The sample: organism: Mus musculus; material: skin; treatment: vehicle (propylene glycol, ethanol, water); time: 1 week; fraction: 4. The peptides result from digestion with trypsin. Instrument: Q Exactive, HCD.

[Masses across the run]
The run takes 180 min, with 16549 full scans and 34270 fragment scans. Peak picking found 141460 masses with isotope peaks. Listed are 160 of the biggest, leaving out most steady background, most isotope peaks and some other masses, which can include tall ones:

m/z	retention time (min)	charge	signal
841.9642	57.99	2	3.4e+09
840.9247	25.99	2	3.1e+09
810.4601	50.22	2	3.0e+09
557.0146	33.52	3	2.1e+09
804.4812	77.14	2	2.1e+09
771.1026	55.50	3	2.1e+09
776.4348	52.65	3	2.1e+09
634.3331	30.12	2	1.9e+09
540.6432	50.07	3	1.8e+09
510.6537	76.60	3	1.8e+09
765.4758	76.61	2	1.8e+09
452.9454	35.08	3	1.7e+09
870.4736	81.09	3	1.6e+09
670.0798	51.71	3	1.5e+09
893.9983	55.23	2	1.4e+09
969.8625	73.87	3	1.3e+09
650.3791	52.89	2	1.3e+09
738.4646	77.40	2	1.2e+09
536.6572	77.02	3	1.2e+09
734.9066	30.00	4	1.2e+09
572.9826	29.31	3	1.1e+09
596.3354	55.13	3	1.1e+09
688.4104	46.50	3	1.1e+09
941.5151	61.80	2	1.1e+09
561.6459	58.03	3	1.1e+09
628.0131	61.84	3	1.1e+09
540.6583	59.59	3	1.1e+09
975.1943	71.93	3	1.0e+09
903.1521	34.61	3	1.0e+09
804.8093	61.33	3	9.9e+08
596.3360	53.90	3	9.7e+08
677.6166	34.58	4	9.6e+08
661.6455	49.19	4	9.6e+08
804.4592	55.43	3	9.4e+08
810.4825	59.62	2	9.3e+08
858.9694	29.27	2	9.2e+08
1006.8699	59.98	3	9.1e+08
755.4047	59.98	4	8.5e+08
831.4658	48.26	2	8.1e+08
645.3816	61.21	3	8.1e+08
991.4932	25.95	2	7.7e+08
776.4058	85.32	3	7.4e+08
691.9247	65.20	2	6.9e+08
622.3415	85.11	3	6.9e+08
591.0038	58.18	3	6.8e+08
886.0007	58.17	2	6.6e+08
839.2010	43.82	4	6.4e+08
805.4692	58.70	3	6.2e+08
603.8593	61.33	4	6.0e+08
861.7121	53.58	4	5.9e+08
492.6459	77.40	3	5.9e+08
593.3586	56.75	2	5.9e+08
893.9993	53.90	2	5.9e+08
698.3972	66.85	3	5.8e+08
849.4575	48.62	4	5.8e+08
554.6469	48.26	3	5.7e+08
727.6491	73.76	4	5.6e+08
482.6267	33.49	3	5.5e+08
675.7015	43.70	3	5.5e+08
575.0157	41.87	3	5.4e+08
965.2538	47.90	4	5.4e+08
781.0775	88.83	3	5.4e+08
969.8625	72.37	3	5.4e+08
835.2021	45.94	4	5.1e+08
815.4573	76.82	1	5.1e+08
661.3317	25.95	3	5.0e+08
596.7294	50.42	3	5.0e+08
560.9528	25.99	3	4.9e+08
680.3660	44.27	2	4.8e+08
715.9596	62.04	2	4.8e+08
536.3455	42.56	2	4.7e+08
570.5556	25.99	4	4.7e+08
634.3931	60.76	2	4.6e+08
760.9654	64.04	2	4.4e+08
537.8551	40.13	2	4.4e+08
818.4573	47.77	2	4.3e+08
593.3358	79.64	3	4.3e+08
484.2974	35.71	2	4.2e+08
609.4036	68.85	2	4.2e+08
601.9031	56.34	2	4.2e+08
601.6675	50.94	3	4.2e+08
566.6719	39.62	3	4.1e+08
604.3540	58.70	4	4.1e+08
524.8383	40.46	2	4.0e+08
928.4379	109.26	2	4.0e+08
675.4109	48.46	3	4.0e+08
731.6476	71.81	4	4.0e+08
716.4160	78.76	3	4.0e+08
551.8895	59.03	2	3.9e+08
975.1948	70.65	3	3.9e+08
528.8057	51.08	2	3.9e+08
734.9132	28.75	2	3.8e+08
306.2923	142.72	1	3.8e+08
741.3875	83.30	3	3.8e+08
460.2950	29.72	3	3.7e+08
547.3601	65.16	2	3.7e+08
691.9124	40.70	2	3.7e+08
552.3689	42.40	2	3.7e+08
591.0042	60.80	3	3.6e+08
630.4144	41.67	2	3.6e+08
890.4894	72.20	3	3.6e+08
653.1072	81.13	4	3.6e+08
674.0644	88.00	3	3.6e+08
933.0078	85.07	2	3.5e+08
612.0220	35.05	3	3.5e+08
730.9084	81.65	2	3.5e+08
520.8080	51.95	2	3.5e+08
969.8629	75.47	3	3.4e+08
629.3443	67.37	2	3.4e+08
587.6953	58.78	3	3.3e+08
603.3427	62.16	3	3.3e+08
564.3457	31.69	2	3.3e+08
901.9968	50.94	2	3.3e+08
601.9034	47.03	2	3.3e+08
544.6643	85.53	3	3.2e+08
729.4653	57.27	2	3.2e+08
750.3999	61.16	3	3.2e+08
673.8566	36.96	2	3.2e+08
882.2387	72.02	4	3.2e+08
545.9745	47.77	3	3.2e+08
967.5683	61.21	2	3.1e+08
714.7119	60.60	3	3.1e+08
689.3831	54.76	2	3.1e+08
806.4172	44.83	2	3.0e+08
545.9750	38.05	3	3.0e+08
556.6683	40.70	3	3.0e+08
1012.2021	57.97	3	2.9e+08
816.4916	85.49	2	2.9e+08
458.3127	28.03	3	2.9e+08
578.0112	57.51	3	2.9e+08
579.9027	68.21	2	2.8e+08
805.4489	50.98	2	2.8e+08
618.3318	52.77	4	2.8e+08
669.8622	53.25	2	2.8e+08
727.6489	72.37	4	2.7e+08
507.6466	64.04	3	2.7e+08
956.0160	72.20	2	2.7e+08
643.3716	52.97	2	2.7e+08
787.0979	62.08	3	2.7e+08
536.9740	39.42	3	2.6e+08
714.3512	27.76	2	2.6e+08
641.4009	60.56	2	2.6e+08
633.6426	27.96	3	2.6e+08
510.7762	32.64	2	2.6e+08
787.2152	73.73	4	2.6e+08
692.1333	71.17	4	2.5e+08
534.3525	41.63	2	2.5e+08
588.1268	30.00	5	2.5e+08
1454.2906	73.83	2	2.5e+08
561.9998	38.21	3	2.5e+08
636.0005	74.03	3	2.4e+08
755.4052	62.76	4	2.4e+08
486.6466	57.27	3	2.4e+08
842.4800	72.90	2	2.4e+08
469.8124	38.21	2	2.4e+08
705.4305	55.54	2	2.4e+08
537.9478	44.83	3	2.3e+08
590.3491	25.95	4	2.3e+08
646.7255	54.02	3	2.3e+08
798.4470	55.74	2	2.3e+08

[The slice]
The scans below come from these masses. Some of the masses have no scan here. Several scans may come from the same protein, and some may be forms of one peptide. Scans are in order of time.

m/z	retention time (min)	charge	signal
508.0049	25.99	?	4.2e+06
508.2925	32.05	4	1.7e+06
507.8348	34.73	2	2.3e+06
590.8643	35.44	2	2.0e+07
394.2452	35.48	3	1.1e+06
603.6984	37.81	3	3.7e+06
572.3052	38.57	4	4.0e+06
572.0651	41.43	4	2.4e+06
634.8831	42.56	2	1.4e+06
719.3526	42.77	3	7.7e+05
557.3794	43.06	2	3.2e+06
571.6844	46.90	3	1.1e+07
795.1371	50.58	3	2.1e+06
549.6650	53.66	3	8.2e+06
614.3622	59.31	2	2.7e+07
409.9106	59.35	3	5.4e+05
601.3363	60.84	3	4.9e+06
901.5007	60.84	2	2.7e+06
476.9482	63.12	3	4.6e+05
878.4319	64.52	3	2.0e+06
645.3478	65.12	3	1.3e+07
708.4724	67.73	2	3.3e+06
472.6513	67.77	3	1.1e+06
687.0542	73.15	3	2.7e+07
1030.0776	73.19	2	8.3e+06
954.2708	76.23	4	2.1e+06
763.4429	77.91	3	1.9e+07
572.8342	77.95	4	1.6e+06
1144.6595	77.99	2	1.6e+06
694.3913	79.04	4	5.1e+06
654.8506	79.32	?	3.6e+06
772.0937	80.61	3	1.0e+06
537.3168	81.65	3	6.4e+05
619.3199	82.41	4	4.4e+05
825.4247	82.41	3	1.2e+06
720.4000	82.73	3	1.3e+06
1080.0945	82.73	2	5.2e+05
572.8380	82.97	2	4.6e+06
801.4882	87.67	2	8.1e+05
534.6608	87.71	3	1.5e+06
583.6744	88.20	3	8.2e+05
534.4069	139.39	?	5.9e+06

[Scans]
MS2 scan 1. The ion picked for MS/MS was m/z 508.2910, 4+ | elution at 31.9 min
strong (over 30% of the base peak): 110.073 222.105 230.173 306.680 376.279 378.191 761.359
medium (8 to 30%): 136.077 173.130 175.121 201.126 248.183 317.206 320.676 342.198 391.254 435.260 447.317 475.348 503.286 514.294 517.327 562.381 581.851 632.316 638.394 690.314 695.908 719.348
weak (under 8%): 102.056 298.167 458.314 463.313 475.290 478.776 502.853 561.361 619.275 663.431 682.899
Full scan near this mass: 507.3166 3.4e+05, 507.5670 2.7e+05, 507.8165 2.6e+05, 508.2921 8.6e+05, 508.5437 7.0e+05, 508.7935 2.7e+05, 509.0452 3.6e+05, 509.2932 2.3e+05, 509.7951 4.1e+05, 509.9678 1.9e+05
Interpreted peaks: 376.279 -> y1; 447.317 -> y2; 561.361 -> y3; 517.327 -> y5 2+; 581.851 -> y6 2+; 638.394 -> y7 2+; 695.908 -> y8 2+; 317.206 -> b1; 503.286 -> b2; 320.676 -> b3 2+; 378.191 -> b4 2+; 475.290 -> a2; 102.056 -> imm(E); 110.073 -> imm(H); 230.173 -> tag ion
Match: (tmt)-SWHDIEK(tmt)DNAK(tmt) - 0.99

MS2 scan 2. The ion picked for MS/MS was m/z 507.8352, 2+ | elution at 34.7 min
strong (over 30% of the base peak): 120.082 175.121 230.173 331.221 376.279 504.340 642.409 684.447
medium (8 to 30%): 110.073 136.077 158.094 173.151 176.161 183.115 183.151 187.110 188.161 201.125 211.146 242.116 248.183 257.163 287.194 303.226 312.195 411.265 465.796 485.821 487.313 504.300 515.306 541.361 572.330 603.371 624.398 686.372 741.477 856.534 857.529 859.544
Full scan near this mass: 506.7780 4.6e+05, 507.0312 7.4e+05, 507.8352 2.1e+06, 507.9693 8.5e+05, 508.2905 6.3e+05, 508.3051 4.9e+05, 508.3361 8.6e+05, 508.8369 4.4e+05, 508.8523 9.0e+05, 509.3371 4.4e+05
Interpreted peaks: 175.121 -> y1; 684.447 -> y6; 331.221 -> b1; 541.361 -> b3; 642.409 -> b4; 741.477 -> b5; 158.094 -> y1-NH3; 257.163 -> y2-NH3; 624.398 -> b4-H2O; 303.226 -> a1; 312.195 -> internal-PIT; 411.265 -> internal-PITV; 230.173 -> tag ion
Match: (tmt)-TPITVVR - 0.85

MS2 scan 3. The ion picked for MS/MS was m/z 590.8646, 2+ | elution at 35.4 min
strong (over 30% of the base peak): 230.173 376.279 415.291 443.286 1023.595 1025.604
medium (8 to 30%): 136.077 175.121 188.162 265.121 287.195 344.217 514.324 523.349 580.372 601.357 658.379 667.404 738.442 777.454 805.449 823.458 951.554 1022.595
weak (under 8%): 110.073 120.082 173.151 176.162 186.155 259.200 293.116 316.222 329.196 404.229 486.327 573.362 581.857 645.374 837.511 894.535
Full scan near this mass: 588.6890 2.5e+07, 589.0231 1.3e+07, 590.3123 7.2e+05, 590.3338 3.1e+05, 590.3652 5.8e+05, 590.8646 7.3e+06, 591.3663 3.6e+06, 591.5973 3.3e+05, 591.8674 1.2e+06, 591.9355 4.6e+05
Interpreted peaks: 376.279 -> y1; 523.349 -> y2; 580.372 -> y3; 667.404 -> y4; 738.442 -> y5; 837.511 -> y6; 894.535 -> y7; 287.195 -> b1; 344.217 -> b2; 443.286 -> b3; 514.324 -> b4; 601.357 -> b5; 658.379 -> b6; 805.449 -> b7; 259.200 -> a1; 316.222 -> a2; 415.291 -> a3; 486.327 -> a4; 573.362 -> a5; 777.454 -> a7; 581.857 -> prec-H2O 2+; 120.082 -> imm(F); 230.173 -> tag ion
Match: (tmt)-GGVASGFK(tmt) - 0.99

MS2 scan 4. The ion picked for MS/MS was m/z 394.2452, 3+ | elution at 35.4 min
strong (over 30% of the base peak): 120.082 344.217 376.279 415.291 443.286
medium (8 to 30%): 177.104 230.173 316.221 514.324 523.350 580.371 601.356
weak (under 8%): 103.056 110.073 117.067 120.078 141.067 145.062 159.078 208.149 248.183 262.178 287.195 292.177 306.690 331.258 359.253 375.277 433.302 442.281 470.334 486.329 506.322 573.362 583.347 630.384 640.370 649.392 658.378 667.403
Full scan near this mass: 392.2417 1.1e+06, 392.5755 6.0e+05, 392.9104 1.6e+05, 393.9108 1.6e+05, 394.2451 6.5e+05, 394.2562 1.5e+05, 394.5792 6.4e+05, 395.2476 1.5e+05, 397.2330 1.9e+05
The same neutral mass as scan 3, at another charge and at about the same time. Recurring here: scan 3's b3, b4, b5, b6, y1, y2, y3 and y4.
Interpreted peaks: 376.279 -> y1; 523.350 -> y2; 262.178 -> y2 2+; 580.371 -> y3; 667.403 -> y4; 287.195 -> b1; 344.217 -> b2; 443.286 -> b3; 514.324 -> b4; 601.356 -> b5; 658.378 -> b6; 359.253 -> y1-NH3; 506.322 -> y2-NH3; 649.392 -> y4-H2O; 583.347 -> b5-H2O; 640.370 -> b6-H2O; 316.221 -> a2; 415.291 -> a3; 486.329 -> a4; 573.362 -> a5; 630.384 -> a6; 117.067 -> internal-SG-CO; 141.067 -> internal-AS-H2O; 145.062 -> internal-SG; 159.078 -> internal-AS; 120.082 -> imm(F); 230.173 -> tag ion
Match: (tmt)-GGVASGFK(tmt) - 0.99

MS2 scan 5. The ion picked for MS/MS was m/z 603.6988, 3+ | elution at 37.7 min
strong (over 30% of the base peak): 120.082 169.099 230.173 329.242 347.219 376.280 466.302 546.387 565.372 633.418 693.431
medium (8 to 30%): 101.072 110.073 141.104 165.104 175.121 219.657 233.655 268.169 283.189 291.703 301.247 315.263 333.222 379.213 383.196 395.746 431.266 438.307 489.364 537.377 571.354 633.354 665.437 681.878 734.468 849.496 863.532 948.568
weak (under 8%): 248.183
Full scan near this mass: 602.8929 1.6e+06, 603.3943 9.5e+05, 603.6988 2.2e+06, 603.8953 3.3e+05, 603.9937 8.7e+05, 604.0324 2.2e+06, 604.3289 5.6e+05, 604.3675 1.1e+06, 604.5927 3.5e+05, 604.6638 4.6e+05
Interpreted peaks: 376.280 -> y1; 489.364 -> y2; 546.387 -> y3; 633.418 -> y4; 734.468 -> y5; 849.496 -> y6; 948.568 -> y7; 329.242 -> b1; 466.302 -> b2; 233.655 -> b2 2+; 565.372 -> b3; 283.189 -> b3 2+; 693.431 -> b4; 347.219 -> b4 2+; 395.746 -> b5 2+; 431.266 -> b6 2+; 301.247 -> a1; 438.307 -> a2; 537.377 -> a3; 665.437 -> a4; 141.104 -> internal-PA-CO; 169.099 -> internal-PA; 268.169 -> internal-PAV; 383.196 -> internal-PAVD; 101.072 -> imm(Q); 110.073 -> imm(H); 230.173 -> tag ion
Match: (tmt)-VHVQPAVDTSGIK(tmt) - 0.99

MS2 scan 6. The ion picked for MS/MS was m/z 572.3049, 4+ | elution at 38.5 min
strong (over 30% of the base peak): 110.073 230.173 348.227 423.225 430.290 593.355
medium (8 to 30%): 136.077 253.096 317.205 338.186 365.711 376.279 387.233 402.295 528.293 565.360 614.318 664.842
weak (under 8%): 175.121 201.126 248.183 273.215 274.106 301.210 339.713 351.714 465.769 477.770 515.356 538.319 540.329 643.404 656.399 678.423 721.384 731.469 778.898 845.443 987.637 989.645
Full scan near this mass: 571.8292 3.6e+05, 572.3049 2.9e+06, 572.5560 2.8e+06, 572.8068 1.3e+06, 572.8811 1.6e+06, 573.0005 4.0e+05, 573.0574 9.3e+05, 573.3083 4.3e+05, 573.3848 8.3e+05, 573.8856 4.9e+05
Interpreted peaks: 376.279 -> y1; 348.227 -> y3 2+; 477.770 -> y6 2+; 528.293 -> y7 2+; 614.318 -> y9 2+; 664.842 -> y10 2+; 721.384 -> y11 2+; 778.898 -> y12 2+; 317.205 -> b1; 430.290 -> b2; 593.355 -> b3; 365.711 -> b4 2+; 845.443 -> b5; 423.225 -> b5 2+; 515.356 -> y2-NH3; 678.423 -> y3-NH3; 339.713 -> y3-NH3 2+; 402.295 -> a2; 565.360 -> a3; 253.096 -> internal-HD; 274.106 -> internal-TGD; 110.073 -> imm(H); 136.077 -> imm(Y); 230.173 -> tag ion
Match: (tmt)-SLYHDITGDTSGDYRK(tmt) - 0.99

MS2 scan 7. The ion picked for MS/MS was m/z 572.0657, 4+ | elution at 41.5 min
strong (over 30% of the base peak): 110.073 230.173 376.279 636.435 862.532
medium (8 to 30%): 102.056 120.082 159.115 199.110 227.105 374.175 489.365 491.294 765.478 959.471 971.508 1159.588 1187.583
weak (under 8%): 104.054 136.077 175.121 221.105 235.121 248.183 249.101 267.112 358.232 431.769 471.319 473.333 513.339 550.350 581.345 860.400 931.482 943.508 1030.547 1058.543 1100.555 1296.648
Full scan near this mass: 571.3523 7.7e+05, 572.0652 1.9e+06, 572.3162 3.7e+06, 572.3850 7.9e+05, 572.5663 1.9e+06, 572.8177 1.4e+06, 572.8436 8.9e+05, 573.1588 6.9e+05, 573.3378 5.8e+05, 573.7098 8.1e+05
Interpreted peaks: 376.279 -> y1; 489.365 -> y2; 636.435 -> y3; 765.478 -> y4; 862.532 -> y5; 431.769 -> y5 2+; 959.471 -> b9; 1058.543 -> b10; 491.294 -> y6-H2O 2+; 159.115 -> a2; 931.482 -> a9; 1030.547 -> a10; 199.110 -> internal-PE-CO; 227.105 -> internal-PE; 235.121 -> internal-HP; 249.101 -> internal-EH-H2O; 267.112 -> internal-EH; 374.175 -> internal-PEF; 102.056 -> imm(E); 104.054 -> imm(M); 110.073 -> imm(H); 120.082 -> imm(F); 230.173 -> tag ion
Match: VSEARPSTMVVEHPEFLK(tmt) - 0.90

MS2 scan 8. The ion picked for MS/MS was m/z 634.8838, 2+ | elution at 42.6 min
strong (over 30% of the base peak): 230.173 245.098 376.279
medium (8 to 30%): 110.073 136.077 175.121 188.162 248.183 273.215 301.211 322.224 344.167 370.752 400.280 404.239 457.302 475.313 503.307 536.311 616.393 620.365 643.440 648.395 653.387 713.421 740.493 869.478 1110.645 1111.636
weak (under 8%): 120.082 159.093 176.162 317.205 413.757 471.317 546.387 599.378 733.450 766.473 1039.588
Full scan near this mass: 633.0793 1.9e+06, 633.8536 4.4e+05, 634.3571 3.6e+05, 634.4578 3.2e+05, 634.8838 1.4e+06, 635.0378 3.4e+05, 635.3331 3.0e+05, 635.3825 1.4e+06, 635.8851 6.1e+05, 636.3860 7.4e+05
Interpreted peaks: 376.279 -> y1; 536.311 -> y2; 869.478 -> y5; 301.211 -> b1; 400.280 -> b2; 457.302 -> b3; 620.365 -> b4; 733.450 -> b5; 273.215 -> a1; 136.077 -> imm(Y); 230.173 -> tag ion
Match: (tmt)-AVGYIC(cam)K(tmt) - 0.99

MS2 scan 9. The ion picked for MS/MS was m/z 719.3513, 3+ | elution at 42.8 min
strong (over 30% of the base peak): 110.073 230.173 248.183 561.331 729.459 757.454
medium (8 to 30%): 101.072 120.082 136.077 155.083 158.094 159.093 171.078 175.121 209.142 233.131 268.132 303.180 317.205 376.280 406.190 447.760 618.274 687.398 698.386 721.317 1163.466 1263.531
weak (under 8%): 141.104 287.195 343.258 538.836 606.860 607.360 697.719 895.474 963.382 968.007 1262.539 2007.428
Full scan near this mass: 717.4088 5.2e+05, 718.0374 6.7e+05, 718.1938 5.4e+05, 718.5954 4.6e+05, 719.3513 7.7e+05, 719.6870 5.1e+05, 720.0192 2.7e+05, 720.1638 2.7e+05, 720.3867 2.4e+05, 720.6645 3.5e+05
Interpreted peaks: 175.121 -> y1; 406.190 -> y3; 618.274 -> y5; 963.382 -> y8; 1163.466 -> y10; 1262.539 -> y11; 317.205 -> b1; 561.331 -> b3; 757.454 -> b5; 447.760 -> b6 2+; 158.094 -> y1-NH3; 729.459 -> a5; 110.073 -> imm(H); 120.082 -> imm(F); 230.173 -> tag ion
Match: (tmt)-SPFPVHVAEAC(cam)NPN(deam)AC(cam)R - 0.98

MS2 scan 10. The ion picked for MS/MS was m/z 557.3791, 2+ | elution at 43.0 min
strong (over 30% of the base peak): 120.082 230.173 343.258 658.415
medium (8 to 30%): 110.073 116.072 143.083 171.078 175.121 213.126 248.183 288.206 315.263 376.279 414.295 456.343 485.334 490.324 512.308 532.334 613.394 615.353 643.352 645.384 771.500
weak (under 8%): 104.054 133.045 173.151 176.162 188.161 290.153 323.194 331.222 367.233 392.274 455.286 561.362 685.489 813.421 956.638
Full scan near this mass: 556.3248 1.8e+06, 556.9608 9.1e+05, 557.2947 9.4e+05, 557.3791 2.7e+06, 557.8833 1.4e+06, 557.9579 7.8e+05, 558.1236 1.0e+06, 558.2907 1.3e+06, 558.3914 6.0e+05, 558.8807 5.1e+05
Interpreted peaks: 376.279 -> y1; 490.324 -> y3; 561.362 -> y4; 658.415 -> y5; 771.500 -> y6; 343.258 -> b1; 456.343 -> b2; 315.263 -> a1; 230.173 -> tag ion
Match: (tmt)-ILPAGGK(tmt) - 0.99

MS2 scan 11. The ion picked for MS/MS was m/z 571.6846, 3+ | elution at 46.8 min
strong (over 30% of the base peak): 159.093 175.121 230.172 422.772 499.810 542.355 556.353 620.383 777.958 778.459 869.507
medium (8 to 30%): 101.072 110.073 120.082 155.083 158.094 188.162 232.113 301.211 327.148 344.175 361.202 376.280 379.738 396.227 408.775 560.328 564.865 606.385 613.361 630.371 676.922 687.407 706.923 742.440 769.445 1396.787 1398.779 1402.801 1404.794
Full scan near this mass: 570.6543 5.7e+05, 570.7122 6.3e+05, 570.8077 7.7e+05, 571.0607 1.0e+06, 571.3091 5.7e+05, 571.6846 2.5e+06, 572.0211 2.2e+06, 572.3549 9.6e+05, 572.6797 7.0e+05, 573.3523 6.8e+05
Interpreted peaks: 175.121 -> y1; 361.202 -> y2; 869.507 -> y7; 706.923 -> y10 2+; 301.211 -> b1; 422.772 -> b4 2+; 499.810 -> b6 2+; 556.353 -> b7 2+; 620.383 -> b8 2+; 676.922 -> b9 2+; 158.094 -> y1-NH3; 344.175 -> y2-NH3; 155.083 -> internal-PG; 396.227 -> internal-PGLQ; 101.072 -> imm(Q); 159.093 -> imm(W); 230.172 -> tag ion
Match: (tmt)-AGK(tmt)EPGLQIWR - 0.99

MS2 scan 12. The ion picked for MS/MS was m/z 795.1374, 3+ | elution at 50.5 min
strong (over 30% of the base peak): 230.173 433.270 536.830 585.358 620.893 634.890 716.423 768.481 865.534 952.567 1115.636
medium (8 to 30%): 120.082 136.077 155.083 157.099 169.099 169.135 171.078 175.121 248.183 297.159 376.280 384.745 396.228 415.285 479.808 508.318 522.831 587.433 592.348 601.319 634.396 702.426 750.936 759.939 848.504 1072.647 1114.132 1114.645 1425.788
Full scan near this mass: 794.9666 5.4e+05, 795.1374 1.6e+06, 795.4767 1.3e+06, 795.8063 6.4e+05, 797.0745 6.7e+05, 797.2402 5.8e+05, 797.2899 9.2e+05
Interpreted peaks: 175.121 -> y1; 768.481 -> y7; 384.745 -> y7 2+; 865.534 -> y8; 433.270 -> y8 2+; 952.567 -> y9; 1115.636 -> y10; 1425.788 -> y14; 587.433 -> b1; 415.285 -> b3 2+; 479.808 -> b4 2+; 508.318 -> b5 2+; 1072.647 -> b6; 536.830 -> b6 2+; 585.358 -> b7 2+; 634.890 -> b8 2+; 716.423 -> b9 2+; 759.939 -> b10 2+; 848.504 -> y8-NH3; 750.936 -> b10-H2O 2+; 155.083 -> internal-GP; 169.099 -> internal-PA; 297.159 -> internal-PAQ; 396.228 -> internal-PAQV; 592.348 -> internal-PPAQVV; 136.077 -> imm(Y); 230.173 -> tag ion
Match: (tmt)-K(tmt)LEEGGPVYSPPAQVVVR - 0.99

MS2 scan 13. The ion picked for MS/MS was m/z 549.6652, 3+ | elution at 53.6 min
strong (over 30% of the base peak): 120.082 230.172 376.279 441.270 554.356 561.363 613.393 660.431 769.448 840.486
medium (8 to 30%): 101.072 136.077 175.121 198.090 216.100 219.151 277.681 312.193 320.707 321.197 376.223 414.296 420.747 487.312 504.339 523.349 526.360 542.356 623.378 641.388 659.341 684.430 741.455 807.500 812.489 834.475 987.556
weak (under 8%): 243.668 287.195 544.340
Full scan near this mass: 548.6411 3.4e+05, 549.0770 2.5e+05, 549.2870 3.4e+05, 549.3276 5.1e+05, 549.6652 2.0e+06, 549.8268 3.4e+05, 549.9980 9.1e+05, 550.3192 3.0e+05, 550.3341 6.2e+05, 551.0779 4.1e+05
Interpreted peaks: 376.279 -> y1; 504.339 -> y2; 561.363 -> y3; 660.431 -> y4; 807.500 -> y5; 287.195 -> b1; 441.270 -> b3; 554.356 -> b4; 641.388 -> b5; 769.448 -> b6; 840.486 -> b7; 987.556 -> b8; 487.312 -> y2-NH3; 544.340 -> y3-NH3; 623.378 -> b5-H2O; 526.360 -> a4; 613.393 -> a5; 741.455 -> a6; 812.489 -> a7; 198.090 -> internal-SQ-H2O; 216.100 -> internal-SQ; 101.072 -> imm(Q); 120.082 -> imm(F); 230.172 -> tag ion
Match: (tmt)-GPGLSQAFVGQK(tmt) - 0.99

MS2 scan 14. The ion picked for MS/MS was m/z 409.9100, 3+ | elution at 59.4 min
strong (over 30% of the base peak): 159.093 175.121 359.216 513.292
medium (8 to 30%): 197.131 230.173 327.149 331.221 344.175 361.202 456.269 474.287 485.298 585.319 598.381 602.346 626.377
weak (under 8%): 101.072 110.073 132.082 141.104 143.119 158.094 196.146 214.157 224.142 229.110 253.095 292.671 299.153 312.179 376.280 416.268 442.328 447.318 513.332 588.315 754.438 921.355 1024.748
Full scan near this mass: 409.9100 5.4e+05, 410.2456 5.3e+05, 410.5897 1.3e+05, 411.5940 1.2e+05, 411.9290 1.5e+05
Interpreted peaks: 175.121 -> y1; 361.202 -> y2; 474.287 -> y3; 602.346 -> y4; 359.216 -> b1; 456.269 -> b2; 513.292 -> b3; 626.377 -> b4; 754.438 -> b5; 158.094 -> y1-NH3; 344.175 -> y2-NH3; 585.319 -> y4-NH3; 331.221 -> a1; 485.298 -> a3; 598.381 -> a4; 101.072 -> imm(Q); 159.093 -> imm(W); 230.173 -> tag ion
Match: (tmt)-EPGLQIWR - 0.99

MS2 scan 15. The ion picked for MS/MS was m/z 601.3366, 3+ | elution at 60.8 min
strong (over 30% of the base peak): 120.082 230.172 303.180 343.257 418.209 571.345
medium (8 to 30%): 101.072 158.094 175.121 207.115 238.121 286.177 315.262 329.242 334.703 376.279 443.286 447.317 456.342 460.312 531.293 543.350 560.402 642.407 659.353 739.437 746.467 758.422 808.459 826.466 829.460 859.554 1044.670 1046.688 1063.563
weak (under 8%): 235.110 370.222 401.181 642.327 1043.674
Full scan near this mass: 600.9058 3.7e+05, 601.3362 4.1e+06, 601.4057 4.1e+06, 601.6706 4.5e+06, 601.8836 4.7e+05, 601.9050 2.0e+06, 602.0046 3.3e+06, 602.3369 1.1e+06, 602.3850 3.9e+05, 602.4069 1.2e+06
Interpreted peaks: 175.121 -> y1; 303.180 -> y3; 418.209 -> y4; 531.293 -> y5; 659.353 -> y6; 758.422 -> y7; 829.460 -> y8; 1063.563 -> y10; 329.242 -> b1; 443.286 -> b2; 571.345 -> b3; 739.437 -> b5; 826.466 -> b6; 158.094 -> y1-NH3; 401.181 -> y4-NH3; 642.327 -> y6-NH3; 808.459 -> b6-H2O; 543.350 -> a3; 207.115 -> internal-SF-CO; 235.110 -> internal-SF; 101.072 -> imm(Q); 120.082 -> imm(F); 230.172 -> tag ion
Match: (tmt)-VNQPASFAVQLN(deam)GAR - 0.99

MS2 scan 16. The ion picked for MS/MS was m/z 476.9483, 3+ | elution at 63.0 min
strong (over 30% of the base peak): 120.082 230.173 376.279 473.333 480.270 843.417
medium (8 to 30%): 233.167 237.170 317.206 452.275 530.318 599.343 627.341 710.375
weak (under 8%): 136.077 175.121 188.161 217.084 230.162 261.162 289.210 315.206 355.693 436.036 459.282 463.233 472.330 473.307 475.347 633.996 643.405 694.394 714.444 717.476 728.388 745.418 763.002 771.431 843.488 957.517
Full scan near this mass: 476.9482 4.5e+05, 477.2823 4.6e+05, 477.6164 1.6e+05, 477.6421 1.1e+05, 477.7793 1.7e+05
Interpreted peaks: 376.279 -> y1; 473.333 -> y2; 237.170 -> y2 2+; 317.206 -> b1; 480.270 -> b2; 627.341 -> b3; 728.388 -> b4; 843.417 -> b5; 710.375 -> b4-H2O; 289.210 -> a1; 452.275 -> a2; 599.343 -> a3; 217.084 -> internal-TD; 120.082 -> imm(F); 136.077 -> imm(Y); 230.173 -> tag ion
Match: (tmt)-SYFTDLPK(tmt) - 0.99
Looks chimeric with: (tmt)-QTALAELVK(tmt), charge 3, m/z 477.64; its peaks: 459.282 -> b2; 475.347 -> y2; 530.318 -> b3; 643.405 -> b4; 714.444 -> b5; 717.476 -> y4; 843.488 -> b6

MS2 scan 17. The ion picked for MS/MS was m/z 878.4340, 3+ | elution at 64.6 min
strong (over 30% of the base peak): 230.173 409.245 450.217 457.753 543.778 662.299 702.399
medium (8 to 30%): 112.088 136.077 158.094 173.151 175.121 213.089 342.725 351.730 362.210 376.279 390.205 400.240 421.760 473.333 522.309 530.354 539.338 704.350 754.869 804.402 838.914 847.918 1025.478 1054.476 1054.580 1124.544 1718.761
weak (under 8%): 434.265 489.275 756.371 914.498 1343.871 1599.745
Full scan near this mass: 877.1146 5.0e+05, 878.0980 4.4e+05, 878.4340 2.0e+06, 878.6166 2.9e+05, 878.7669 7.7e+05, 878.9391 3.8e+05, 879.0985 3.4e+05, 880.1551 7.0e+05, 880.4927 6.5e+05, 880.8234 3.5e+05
Interpreted peaks: 175.121 -> y1; 450.217 -> y4; 662.299 -> y6; 1025.478 -> y9; 1124.544 -> y10; 342.725 -> b4 2+; 400.240 -> b5 2+; 914.498 -> b6; 457.753 -> b6 2+; 543.778 -> b8 2+; 704.350 -> b11 2+; 754.869 -> b12 2+; 804.402 -> b13 2+; 847.918 -> b14 2+; 158.094 -> y1-NH3; 838.914 -> b14-H2O 2+; 213.089 -> internal-PD; 112.088 -> imm(R-NH3); 136.077 -> imm(Y); 230.173 -> tag ion
Match: (tmt)-ANIRDN(deam)GDGTYTVSYLPDMSGR via the M+1 peak - 0.90

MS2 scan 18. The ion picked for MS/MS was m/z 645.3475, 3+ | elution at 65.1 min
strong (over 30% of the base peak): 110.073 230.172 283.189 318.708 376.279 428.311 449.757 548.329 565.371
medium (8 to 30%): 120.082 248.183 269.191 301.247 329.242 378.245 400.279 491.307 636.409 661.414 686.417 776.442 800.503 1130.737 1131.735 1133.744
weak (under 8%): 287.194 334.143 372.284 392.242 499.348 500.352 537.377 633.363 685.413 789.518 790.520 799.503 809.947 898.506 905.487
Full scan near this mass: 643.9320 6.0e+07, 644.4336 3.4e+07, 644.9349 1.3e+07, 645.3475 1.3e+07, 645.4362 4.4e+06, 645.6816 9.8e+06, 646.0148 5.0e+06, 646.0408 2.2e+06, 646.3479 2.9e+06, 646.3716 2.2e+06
Interpreted peaks: 376.279 -> y1; 491.307 -> y2; 548.329 -> y3; 661.414 -> y4; 776.442 -> y5; 905.487 -> y6; 329.242 -> b1; 428.311 -> b2; 565.371 -> b3; 283.189 -> b3 2+; 636.409 -> b4; 318.708 -> b4 2+; 392.242 -> b5 2+; 898.506 -> b6; 449.757 -> b6 2+; 301.247 -> a1; 537.377 -> a3; 334.143 -> internal-AFD; 110.073 -> imm(H); 120.082 -> imm(F); 230.172 -> tag ion
Match: (tmt)-VVHAFDMEDLGDK(tmt) - 0.99

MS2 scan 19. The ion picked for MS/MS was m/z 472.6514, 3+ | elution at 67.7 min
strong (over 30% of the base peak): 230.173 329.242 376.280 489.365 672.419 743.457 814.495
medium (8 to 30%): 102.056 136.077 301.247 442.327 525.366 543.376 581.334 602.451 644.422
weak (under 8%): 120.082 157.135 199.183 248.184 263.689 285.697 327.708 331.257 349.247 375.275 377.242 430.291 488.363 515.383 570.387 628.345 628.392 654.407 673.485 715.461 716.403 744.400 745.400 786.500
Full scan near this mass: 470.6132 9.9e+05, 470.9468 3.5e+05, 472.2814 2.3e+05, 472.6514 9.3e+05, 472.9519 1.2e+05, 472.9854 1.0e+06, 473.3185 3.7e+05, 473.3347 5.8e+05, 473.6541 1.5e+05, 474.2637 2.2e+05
Interpreted peaks: 376.280 -> y1; 489.365 -> y2; 602.451 -> y3; 673.485 -> y4; 329.242 -> b1; 442.327 -> b2; 543.376 -> b3; 672.419 -> b4; 743.457 -> b5; 814.495 -> b6; 525.366 -> b3-H2O; 654.407 -> b4-H2O; 301.247 -> a1; 515.383 -> a3; 644.422 -> a4; 715.461 -> a5; 786.500 -> a6; 102.056 -> imm(E); 230.173 -> tag ion
Match: (tmt)-VITEAAILK(tmt) - 0.99

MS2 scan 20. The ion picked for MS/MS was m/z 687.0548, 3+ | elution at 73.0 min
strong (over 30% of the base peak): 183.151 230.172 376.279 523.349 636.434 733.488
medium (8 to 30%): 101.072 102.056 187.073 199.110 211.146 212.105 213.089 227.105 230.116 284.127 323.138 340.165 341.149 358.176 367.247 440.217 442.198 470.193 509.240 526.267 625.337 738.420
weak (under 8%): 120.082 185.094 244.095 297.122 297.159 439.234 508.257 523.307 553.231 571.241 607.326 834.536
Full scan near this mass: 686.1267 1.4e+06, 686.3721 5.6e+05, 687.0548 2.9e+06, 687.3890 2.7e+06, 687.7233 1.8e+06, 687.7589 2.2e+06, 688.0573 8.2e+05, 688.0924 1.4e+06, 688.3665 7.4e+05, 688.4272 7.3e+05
Interpreted peaks: 376.279 -> y1; 523.349 -> y2; 636.434 -> y3; 733.488 -> y4; 367.247 -> y4 2+; 834.536 -> y5; 230.116 -> b2; 358.176 -> b3; 212.105 -> b2-H2O; 213.089 -> b2-NH3; 340.165 -> b3-H2O; 341.149 -> b3-NH3; 439.234 -> b4-H2O; 440.217 -> b4-NH3; 526.267 -> b5-H2O; 625.337 -> b6-H2O; 738.420 -> b7-H2O; 101.072 -> a1; 183.151 -> internal-LP-CO; 187.073 -> internal-EG; 199.110 -> internal-TP; 211.146 -> internal-LP; 227.105 -> internal-PE; 244.095 -> internal-EGG; 284.127 -> internal-PEG; 470.193 -> internal-PEGGE; 571.241 -> internal-PEGGET; 102.056 -> imm(E); 120.082 -> imm(F); 230.172 -> tag ion
Match: QTQVSVLPEGGETPLFK(tmt) - 0.90

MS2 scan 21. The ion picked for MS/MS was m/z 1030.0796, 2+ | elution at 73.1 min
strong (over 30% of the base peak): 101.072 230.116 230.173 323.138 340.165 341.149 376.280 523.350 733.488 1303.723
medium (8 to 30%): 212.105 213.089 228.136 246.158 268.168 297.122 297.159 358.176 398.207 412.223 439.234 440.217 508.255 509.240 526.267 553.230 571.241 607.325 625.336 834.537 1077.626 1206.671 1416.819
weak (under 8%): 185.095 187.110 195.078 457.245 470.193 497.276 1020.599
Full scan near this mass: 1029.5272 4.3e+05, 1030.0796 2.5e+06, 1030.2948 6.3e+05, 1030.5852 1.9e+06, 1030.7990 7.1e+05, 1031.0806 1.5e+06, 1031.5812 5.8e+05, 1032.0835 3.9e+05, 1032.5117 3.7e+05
The same neutral mass as scan 20, at another charge and at about the same time. Recurring here: scan 20's b2, b3, y1, y2, y4 and y5.
Interpreted peaks: 376.280 -> y1; 523.350 -> y2; 733.488 -> y4; 834.537 -> y5; 1020.599 -> y7; 1077.626 -> y8; 1206.671 -> y9; 1303.723 -> y10; 1416.819 -> y11; 230.116 -> b2; 358.176 -> b3; 457.245 -> b4; 212.105 -> b2-H2O; 213.089 -> b2-NH3; 340.165 -> b3-H2O; 341.149 -> b3-NH3; 439.234 -> b4-H2O; 440.217 -> b4-NH3; 526.267 -> b5-H2O; 625.336 -> b6-H2O; 101.072 -> a1; 187.110 -> internal-VS; 228.136 -> internal-QV; 470.193 -> internal-PEGGE; 571.241 -> internal-PEGGET; 230.173 -> tag ion
Match: QTQVSVLPEGGETPLFK(tmt) - 0.99

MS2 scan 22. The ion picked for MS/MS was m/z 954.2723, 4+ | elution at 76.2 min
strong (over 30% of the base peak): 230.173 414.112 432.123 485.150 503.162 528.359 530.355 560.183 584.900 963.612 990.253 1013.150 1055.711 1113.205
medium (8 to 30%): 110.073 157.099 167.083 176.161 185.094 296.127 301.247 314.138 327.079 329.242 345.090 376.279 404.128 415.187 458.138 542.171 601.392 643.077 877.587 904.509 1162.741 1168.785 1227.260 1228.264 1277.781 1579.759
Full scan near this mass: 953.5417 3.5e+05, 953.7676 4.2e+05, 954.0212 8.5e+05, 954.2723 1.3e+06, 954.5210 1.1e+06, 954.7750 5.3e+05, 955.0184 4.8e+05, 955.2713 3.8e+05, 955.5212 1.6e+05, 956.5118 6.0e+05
Interpreted peaks: nothing assigned
Match: no reliable match

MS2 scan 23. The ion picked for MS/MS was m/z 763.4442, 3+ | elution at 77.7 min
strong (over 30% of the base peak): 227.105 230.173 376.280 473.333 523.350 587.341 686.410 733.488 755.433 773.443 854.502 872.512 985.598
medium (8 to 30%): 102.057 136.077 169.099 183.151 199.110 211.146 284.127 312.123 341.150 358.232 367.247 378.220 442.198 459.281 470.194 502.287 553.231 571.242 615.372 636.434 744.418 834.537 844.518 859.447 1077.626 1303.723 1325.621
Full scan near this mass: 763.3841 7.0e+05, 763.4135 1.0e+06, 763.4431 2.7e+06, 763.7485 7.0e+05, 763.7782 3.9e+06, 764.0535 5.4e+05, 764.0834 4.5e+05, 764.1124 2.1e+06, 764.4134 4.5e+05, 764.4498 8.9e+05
Relative to scan 21, the neutral mass is about 229.17 Da heavier. Shared peaks include that scan's y1, y2, y4, y5, y8 and y10. Moved by the same mass: scan 21's b2 to 459.281, b3 to 587.341, b4 to 686.410.
Interpreted peaks: 376.280 -> y1; 523.350 -> y2; 636.434 -> y3; 733.488 -> y4; 367.247 -> y4 2+; 834.537 -> y5; 1077.626 -> y8; 1303.723 -> y10; 358.232 -> b1; 459.281 -> b2; 587.341 -> b3; 686.410 -> b4; 773.443 -> b5; 872.512 -> b6; 985.598 -> b7; 502.287 -> y7-NH3 2+; 755.433 -> b5-H2O; 854.502 -> b6-H2O; 844.518 -> a6; 183.151 -> internal-LP-CO; 199.110 -> internal-TP; 211.146 -> internal-LP; 227.105 -> internal-PE; 284.127 -> internal-PEG; 341.150 -> internal-PEGG; 470.194 -> internal-PEGGE; 571.242 -> internal-PEGGET; 102.057 -> imm(E); 230.173 -> tag ion
Match: (tmt)-QTQVSVLPEGGETPLFK(tmt) - 0.99

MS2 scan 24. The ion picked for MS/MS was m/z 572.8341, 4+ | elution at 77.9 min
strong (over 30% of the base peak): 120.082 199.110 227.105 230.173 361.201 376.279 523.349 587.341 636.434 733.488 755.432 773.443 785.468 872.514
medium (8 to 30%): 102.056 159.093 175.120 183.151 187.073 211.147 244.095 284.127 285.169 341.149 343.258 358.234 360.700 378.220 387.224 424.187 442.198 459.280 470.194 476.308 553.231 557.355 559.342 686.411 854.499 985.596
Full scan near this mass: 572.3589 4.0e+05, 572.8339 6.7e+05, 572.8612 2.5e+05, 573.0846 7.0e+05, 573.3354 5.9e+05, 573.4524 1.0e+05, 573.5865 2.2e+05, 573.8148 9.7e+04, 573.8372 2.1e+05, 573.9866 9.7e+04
The same neutral mass as scan 23, in a different charge state and at about the same time. The peaks in common include that scan's b4, b5, b6, b7, y1, y2, y3 and y4.
Interpreted peaks: 376.279 -> y1; 523.349 -> y2; 636.434 -> y3; 733.488 -> y4; 358.234 -> b1; 459.280 -> b2; 587.341 -> b3; 686.411 -> b4; 773.443 -> b5; 872.514 -> b6; 985.596 -> b7; 755.432 -> b5-H2O; 854.499 -> b6-H2O; 559.342 -> a3; 183.151 -> internal-LP-CO; 187.073 -> internal-EG; 199.110 -> internal-TP; 211.147 -> internal-LP; 227.105 -> internal-PE; 244.095 -> internal-EGG; 284.127 -> internal-PEG; 341.149 -> internal-PEGG; 470.194 -> internal-PEGGE; 102.056 -> imm(E); 120.082 -> imm(F); 230.173 -> tag ion
Match: (tmt)-QTQVSVLPEGGETPLFK(tmt) - 0.99

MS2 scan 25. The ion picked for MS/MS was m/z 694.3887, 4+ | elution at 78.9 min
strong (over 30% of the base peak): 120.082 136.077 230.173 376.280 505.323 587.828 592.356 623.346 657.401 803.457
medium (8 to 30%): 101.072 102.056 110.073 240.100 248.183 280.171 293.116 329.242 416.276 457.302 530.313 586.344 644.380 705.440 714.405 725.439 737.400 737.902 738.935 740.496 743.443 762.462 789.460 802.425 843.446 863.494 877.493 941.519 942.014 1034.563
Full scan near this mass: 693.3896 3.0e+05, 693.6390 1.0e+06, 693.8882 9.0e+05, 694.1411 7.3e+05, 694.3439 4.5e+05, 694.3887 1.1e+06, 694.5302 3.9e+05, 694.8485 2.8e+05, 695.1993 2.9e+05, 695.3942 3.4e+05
Interpreted peaks: 376.280 -> y1; 505.323 -> y2; 592.356 -> y3; 705.440 -> y4; 762.462 -> y5; 329.242 -> b1; 457.302 -> b2; 586.344 -> b3; 714.405 -> b4; 843.446 -> b5; 657.401 -> b7 2+; 738.935 -> b8 2+; 803.457 -> b9 2+; 941.519 -> b11 2+; 293.116 -> internal-YE; 101.072 -> imm(Q); 102.056 -> imm(E); 120.082 -> imm(F); 136.077 -> imm(Y); 230.173 -> tag ion; 942.014 -> b11 2+ isotope
Match: (tmt)-VQEQELK(tmt)YEFEQGLSEK(tmt) via the M+3 peak - 0.75 / (tmt)-VQEQELK(tmt)YEFEQ(deam)GLSEK(tmt) via the M+2 peak - 0.25
A deamidated peptide is hard to tell from a heavier isotope of the unmodified one.

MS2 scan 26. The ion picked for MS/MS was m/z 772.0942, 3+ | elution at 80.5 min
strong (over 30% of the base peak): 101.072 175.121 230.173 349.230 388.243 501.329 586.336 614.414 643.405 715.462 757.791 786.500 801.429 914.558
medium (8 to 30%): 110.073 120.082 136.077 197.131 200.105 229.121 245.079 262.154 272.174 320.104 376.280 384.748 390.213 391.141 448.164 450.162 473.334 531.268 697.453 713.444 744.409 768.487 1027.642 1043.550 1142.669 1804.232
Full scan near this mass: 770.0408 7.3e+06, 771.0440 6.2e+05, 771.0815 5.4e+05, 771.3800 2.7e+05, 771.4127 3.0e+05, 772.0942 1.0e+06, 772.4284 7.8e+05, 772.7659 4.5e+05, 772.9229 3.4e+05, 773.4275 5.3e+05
Interpreted peaks: 175.121 -> y1; 262.154 -> y2; 390.213 -> y3; 586.336 -> y5; 744.409 -> y7; 801.429 -> y8; 1043.550 -> y10; 388.243 -> b2; 501.329 -> b3; 614.414 -> b4; 715.462 -> b5; 786.500 -> b6; 914.558 -> b7; 1027.642 -> b8; 1142.669 -> b9; 697.453 -> b5-H2O; 768.487 -> b6-H2O; 473.334 -> a3; 197.131 -> internal-PV; 200.105 -> internal-AQ; 229.121 -> internal-LD; 245.079 -> internal-DE; 101.072 -> imm(Q); 230.173 -> tag ion
Match: (tmt)-SAILTAQLDEELGGTPVQSR - 0.99

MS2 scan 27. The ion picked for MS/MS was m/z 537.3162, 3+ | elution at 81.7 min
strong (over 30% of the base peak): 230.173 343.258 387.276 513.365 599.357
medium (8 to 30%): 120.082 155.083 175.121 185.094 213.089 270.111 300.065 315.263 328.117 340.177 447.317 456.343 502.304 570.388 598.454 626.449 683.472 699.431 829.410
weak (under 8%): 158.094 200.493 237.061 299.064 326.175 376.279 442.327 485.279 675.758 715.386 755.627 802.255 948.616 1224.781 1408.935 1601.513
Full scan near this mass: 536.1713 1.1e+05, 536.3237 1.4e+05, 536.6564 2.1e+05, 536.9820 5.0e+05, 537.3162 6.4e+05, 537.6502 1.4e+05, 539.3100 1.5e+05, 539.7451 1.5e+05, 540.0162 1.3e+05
Interpreted peaks: 175.121 -> y1; 387.276 -> y3; 502.304 -> y4; 599.357 -> y5; 829.410 -> y7; 343.258 -> b1; 456.343 -> b2; 513.365 -> b3; 626.449 -> b4; 683.472 -> b5; 158.094 -> y1-NH3; 485.279 -> y4-NH3; 315.263 -> a1; 598.454 -> a4; 155.083 -> internal-GP; 185.094 -> internal-PD-CO; 213.089 -> internal-PD; 270.111 -> internal-GPD; 326.175 -> internal-PDL; 328.117 -> internal-PDD; 230.173 -> tag ion
Match: (tmt)-ILGIGPDDPDLVR via the M+1 peak - 0.99

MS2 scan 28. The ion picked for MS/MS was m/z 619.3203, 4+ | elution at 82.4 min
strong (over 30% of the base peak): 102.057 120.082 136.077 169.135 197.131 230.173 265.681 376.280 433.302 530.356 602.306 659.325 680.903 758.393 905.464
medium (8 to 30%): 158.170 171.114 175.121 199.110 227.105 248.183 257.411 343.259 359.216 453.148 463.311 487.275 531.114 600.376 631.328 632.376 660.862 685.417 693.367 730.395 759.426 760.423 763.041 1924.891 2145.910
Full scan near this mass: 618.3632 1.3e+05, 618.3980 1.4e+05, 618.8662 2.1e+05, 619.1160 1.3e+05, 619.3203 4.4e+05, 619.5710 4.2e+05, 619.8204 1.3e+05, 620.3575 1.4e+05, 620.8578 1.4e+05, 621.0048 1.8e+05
Interpreted peaks: 376.280 -> y1; 433.302 -> y2; 530.356 -> y3; 265.681 -> y3 2+; 359.216 -> b1; 487.275 -> b3; 602.306 -> b4; 659.325 -> b5; 758.393 -> b6; 905.464 -> b7; 631.328 -> a5; 730.395 -> a6; 169.135 -> internal-PV-CO; 197.131 -> internal-PV; 453.148 -> internal-C(cam)EY; 102.057 -> imm(E); 120.082 -> imm(F); 136.077 -> imm(Y); 230.173 -> tag ion
Match: (tmt)-EAGDGVFEC(cam)EYYPVVPGK(tmt) - 0.99

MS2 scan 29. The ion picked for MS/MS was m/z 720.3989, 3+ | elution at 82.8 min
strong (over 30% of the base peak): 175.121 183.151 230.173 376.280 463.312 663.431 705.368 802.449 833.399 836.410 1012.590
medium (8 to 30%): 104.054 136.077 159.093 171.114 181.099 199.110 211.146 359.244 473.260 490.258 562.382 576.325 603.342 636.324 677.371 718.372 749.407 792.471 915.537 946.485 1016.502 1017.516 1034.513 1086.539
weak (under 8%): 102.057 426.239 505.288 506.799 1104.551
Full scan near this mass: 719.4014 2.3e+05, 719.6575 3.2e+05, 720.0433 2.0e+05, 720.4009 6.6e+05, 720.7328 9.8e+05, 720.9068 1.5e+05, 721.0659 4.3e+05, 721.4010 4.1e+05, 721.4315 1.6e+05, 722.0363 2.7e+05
Interpreted peaks: 175.121 -> y1; 359.244 -> y3; 802.449 -> y8; 915.537 -> y9; 1012.590 -> y10; 506.799 -> y10 2+; 505.288 -> b3; 576.325 -> b4; 705.368 -> b5; 836.410 -> b6; 1034.513 -> b8; 1016.502 -> b8-H2O; 677.371 -> a5; 171.114 -> internal-LG; 181.099 -> internal-PT-H2O; 183.151 -> internal-IP-CO; 199.110 -> internal-PT; 211.146 -> internal-IP; 426.239 -> internal-PLGSA; 102.057 -> imm(E); 104.054 -> imm(M); 230.173 -> tag ion
Match: (tmt)-TSSAEMPTIPLGSAVEAIR - 0.99

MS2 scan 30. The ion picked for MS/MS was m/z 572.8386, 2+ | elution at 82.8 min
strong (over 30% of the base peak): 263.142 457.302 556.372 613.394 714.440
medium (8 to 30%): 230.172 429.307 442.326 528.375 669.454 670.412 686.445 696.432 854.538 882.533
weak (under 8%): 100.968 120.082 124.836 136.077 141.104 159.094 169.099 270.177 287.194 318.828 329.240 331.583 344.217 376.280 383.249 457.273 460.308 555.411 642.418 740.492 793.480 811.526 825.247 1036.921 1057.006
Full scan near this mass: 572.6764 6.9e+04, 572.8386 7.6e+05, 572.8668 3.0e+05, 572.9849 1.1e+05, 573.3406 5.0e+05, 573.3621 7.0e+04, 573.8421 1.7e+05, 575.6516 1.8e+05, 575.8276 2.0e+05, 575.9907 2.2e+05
Interpreted peaks: 263.142 -> y2; 287.194 -> b1; 344.217 -> b2; 457.302 -> b3; 556.372 -> b4; 613.394 -> b5; 714.440 -> b6; 882.533 -> b8; 696.432 -> b6-H2O; 793.480 -> b7-H2O; 429.307 -> a3; 528.375 -> a4; 686.445 -> a6; 854.538 -> a8; 141.104 -> internal-PA-CO; 169.099 -> internal-PA; 120.082 -> imm(F); 230.172 -> tag ion
Match: (tmt)-GGLVGTPAPF - 0.99

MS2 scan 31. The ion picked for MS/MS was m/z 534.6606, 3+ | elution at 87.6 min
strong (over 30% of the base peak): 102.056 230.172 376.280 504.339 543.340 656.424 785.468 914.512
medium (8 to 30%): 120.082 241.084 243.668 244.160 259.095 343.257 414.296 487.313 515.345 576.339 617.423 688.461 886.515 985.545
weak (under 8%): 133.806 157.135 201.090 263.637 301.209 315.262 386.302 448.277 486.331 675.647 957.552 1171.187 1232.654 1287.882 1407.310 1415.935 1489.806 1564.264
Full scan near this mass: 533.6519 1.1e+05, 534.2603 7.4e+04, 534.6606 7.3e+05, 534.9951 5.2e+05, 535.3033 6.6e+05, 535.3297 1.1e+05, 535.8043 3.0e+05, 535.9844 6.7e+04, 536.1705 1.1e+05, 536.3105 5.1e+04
Interpreted peaks: 376.280 -> y1; 504.339 -> y2; 617.423 -> y3; 688.461 -> y4; 343.257 -> b1; 414.296 -> b2; 543.340 -> b3; 656.424 -> b4; 785.468 -> b5; 914.512 -> b6; 985.545 -> b7; 486.331 -> y2-H2O; 487.313 -> y2-NH3; 244.160 -> y2-NH3 2+; 315.262 -> a1; 386.302 -> a2; 515.345 -> a3; 886.515 -> a6; 957.552 -> a7; 201.090 -> internal-AE; 241.084 -> internal-EE-H2O; 259.095 -> internal-EE; 102.056 -> imm(E); 230.172 -> tag ion
Match: (tmt)-LAELEEALQK(tmt) - 0.99

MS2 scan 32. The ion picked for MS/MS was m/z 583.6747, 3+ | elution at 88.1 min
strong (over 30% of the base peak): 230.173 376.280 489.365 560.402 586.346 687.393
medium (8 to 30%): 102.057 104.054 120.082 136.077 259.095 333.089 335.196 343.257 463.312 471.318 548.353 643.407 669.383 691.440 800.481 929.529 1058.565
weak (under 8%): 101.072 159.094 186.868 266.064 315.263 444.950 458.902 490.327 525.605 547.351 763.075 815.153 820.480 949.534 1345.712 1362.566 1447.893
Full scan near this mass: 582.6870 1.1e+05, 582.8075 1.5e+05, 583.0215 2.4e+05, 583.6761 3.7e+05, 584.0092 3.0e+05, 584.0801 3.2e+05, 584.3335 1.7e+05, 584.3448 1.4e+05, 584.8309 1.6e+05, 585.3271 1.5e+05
Interpreted peaks: 376.280 -> y1; 489.365 -> y2; 560.402 -> y3; 691.440 -> y4; 820.480 -> y5; 949.534 -> y6; 343.257 -> b1; 471.318 -> b2; 586.346 -> b3; 687.393 -> b4; 800.481 -> b5; 929.529 -> b6; 1058.565 -> b7; 669.383 -> b4-H2O; 315.263 -> a1; 259.095 -> internal-EE; 101.072 -> imm(Q); 102.057 -> imm(E); 104.054 -> imm(M); 230.173 -> tag ion
Match: (tmt)-LQDTIEEMALK(tmt) - 0.99

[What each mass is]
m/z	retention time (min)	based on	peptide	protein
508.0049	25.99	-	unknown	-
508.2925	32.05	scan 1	(tmt)-SWHDIEK(tmt)DNAK(tmt)	Sec23a
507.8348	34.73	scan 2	(tmt)-TPITVVR	Gsn
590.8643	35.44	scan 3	(tmt)-GGVASGFK(tmt)	Gsn
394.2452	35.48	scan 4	(tmt)-GGVASGFK(tmt)	Gsn
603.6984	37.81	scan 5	(tmt)-VHVQPAVDTSGIK(tmt)	Flnc
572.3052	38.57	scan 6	(tmt)-SLYHDITGDTSGDYRK(tmt)	Anxa11
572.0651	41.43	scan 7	VSEARPSTMVVEHPEFLK(tmt)	Gsn
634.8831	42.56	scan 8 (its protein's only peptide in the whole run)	(tmt)-AVGYIC(cam)K(tmt)	Cmas (rests on one peptide)
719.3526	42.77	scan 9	(tmt)-SPFPVHVAEAC(cam)NPN(deam)AC(cam)R	Flnc
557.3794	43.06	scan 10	(tmt)-ILPAGGK(tmt)	Niban1
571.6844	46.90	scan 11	(tmt)-AGK(tmt)EPGLQIWR	Gsn
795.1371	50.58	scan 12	(tmt)-K(tmt)LEEGGPVYSPPAQVVVR	Letm1
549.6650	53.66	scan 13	(tmt)-GPGLSQAFVGQK(tmt)	Flnc
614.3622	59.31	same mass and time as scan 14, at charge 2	(tmt)-EPGLQIWR	Gsn
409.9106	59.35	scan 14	(tmt)-EPGLQIWR	Gsn
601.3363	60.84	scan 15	(tmt)-VNQPASFAVQLN(deam)GAR	Flnc
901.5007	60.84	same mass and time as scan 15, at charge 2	(tmt)-VNQPASFAVQLN(deam)GAR	Flnc
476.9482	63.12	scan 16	(tmt)-SYFTDLPK(tmt)	Lss
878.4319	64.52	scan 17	(tmt)-ANIRDN(deam)GDGTYTVSYLPDMSGR via the M+1 peak	Flnc
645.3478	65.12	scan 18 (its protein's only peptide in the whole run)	(tmt)-VVHAFDMEDLGDK(tmt)	Cisd1 (rests on one peptide)
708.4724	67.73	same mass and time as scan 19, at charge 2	(tmt)-VITEAAILK(tmt)	Niban1
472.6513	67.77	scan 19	(tmt)-VITEAAILK(tmt)	Niban1
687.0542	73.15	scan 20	QTQVSVLPEGGETPLFK(tmt)	Gsn
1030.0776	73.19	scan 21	QTQVSVLPEGGETPLFK(tmt)	Gsn
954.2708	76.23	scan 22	unknown	-
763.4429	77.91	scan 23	(tmt)-QTQVSVLPEGGETPLFK(tmt)	Gsn
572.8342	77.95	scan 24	(tmt)-QTQVSVLPEGGETPLFK(tmt)	Gsn
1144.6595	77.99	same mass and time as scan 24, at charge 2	(tmt)-QTQVSVLPEGGETPLFK(tmt)	Gsn
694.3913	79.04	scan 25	(tmt)-VQEQELK(tmt)YEFEQGLSEK(tmt) via the M+3 peak (uncertain)	Immt
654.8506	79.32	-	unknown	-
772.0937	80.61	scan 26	(tmt)-SAILTAQLDEELGGTPVQSR	Gsn
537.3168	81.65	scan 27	(tmt)-ILGIGPDDPDLVR via the M+1 peak	Lss
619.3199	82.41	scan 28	(tmt)-EAGDGVFEC(cam)EYYPVVPGK(tmt)	Flnc
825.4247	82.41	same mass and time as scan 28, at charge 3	(tmt)-EAGDGVFEC(cam)EYYPVVPGK(tmt)	Flnc
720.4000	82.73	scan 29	(tmt)-TSSAEMPTIPLGSAVEAIR	Immt
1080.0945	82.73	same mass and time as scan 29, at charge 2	(tmt)-TSSAEMPTIPLGSAVEAIR	Immt
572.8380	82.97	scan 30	(tmt)-GGLVGTPAPF	Flnc
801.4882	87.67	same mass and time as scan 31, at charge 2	(tmt)-LAELEEALQK(tmt)	KRT5 of Homo sapiens (or a close relative), a contaminant
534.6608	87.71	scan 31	(tmt)-LAELEEALQK(tmt)	KRT5 of Homo sapiens (or a close relative), a contaminant
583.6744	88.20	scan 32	(tmt)-LQDTIEEMALK(tmt)	Letm1
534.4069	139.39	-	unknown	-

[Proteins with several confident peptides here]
- Scans 2, 3, 4, 7, 11, 14, 20, 21, 23, 24 and 26: 7 peptides of Gelsolin (Gsn, P13020, Mus musculus). These scans cover residues 42-70, 168-175, 372-388, 504-523 and 740-746 of its 780 residues.
- Scans 5, 9, 13, 15, 17, 28 and 30: 7 peptides of Filamin-C (Flnc, Q8VHX6, Mus musculus). These scans cover residues 463-479, 528-545, 1075-1084, 1243-1255, 1589-1610, 2424-2438 and 2643-2654 of its 2726 residues.
- Scans 10 and 19: 2 peptides of Protein Niban 1 (Niban1, Q3UW53, Mus musculus). These scans cover residues 118-124 and 555-563 of its 926 residues.
- Scans 12 and 32: 2 peptides of Mitochondrial proton/calcium exchanger protein (Letm1, Q9Z2I0, Mus musculus). These scans cover residues 132-149 and 263-273 of its 738 residues.
- Scans 16 and 27: 2 peptides of Lanosterol synthase (Lss, Q8BLN5, Mus musculus). These scans cover residues 63-70 and 164-176 of its 733 residues.
- Scans 25 and 29: 2 peptides of MICOS complex subunit Mic60 (Immt, Q8CAQ8, Mus musculus). These scans cover residues 499-515 and 581-599 of its 757 residues.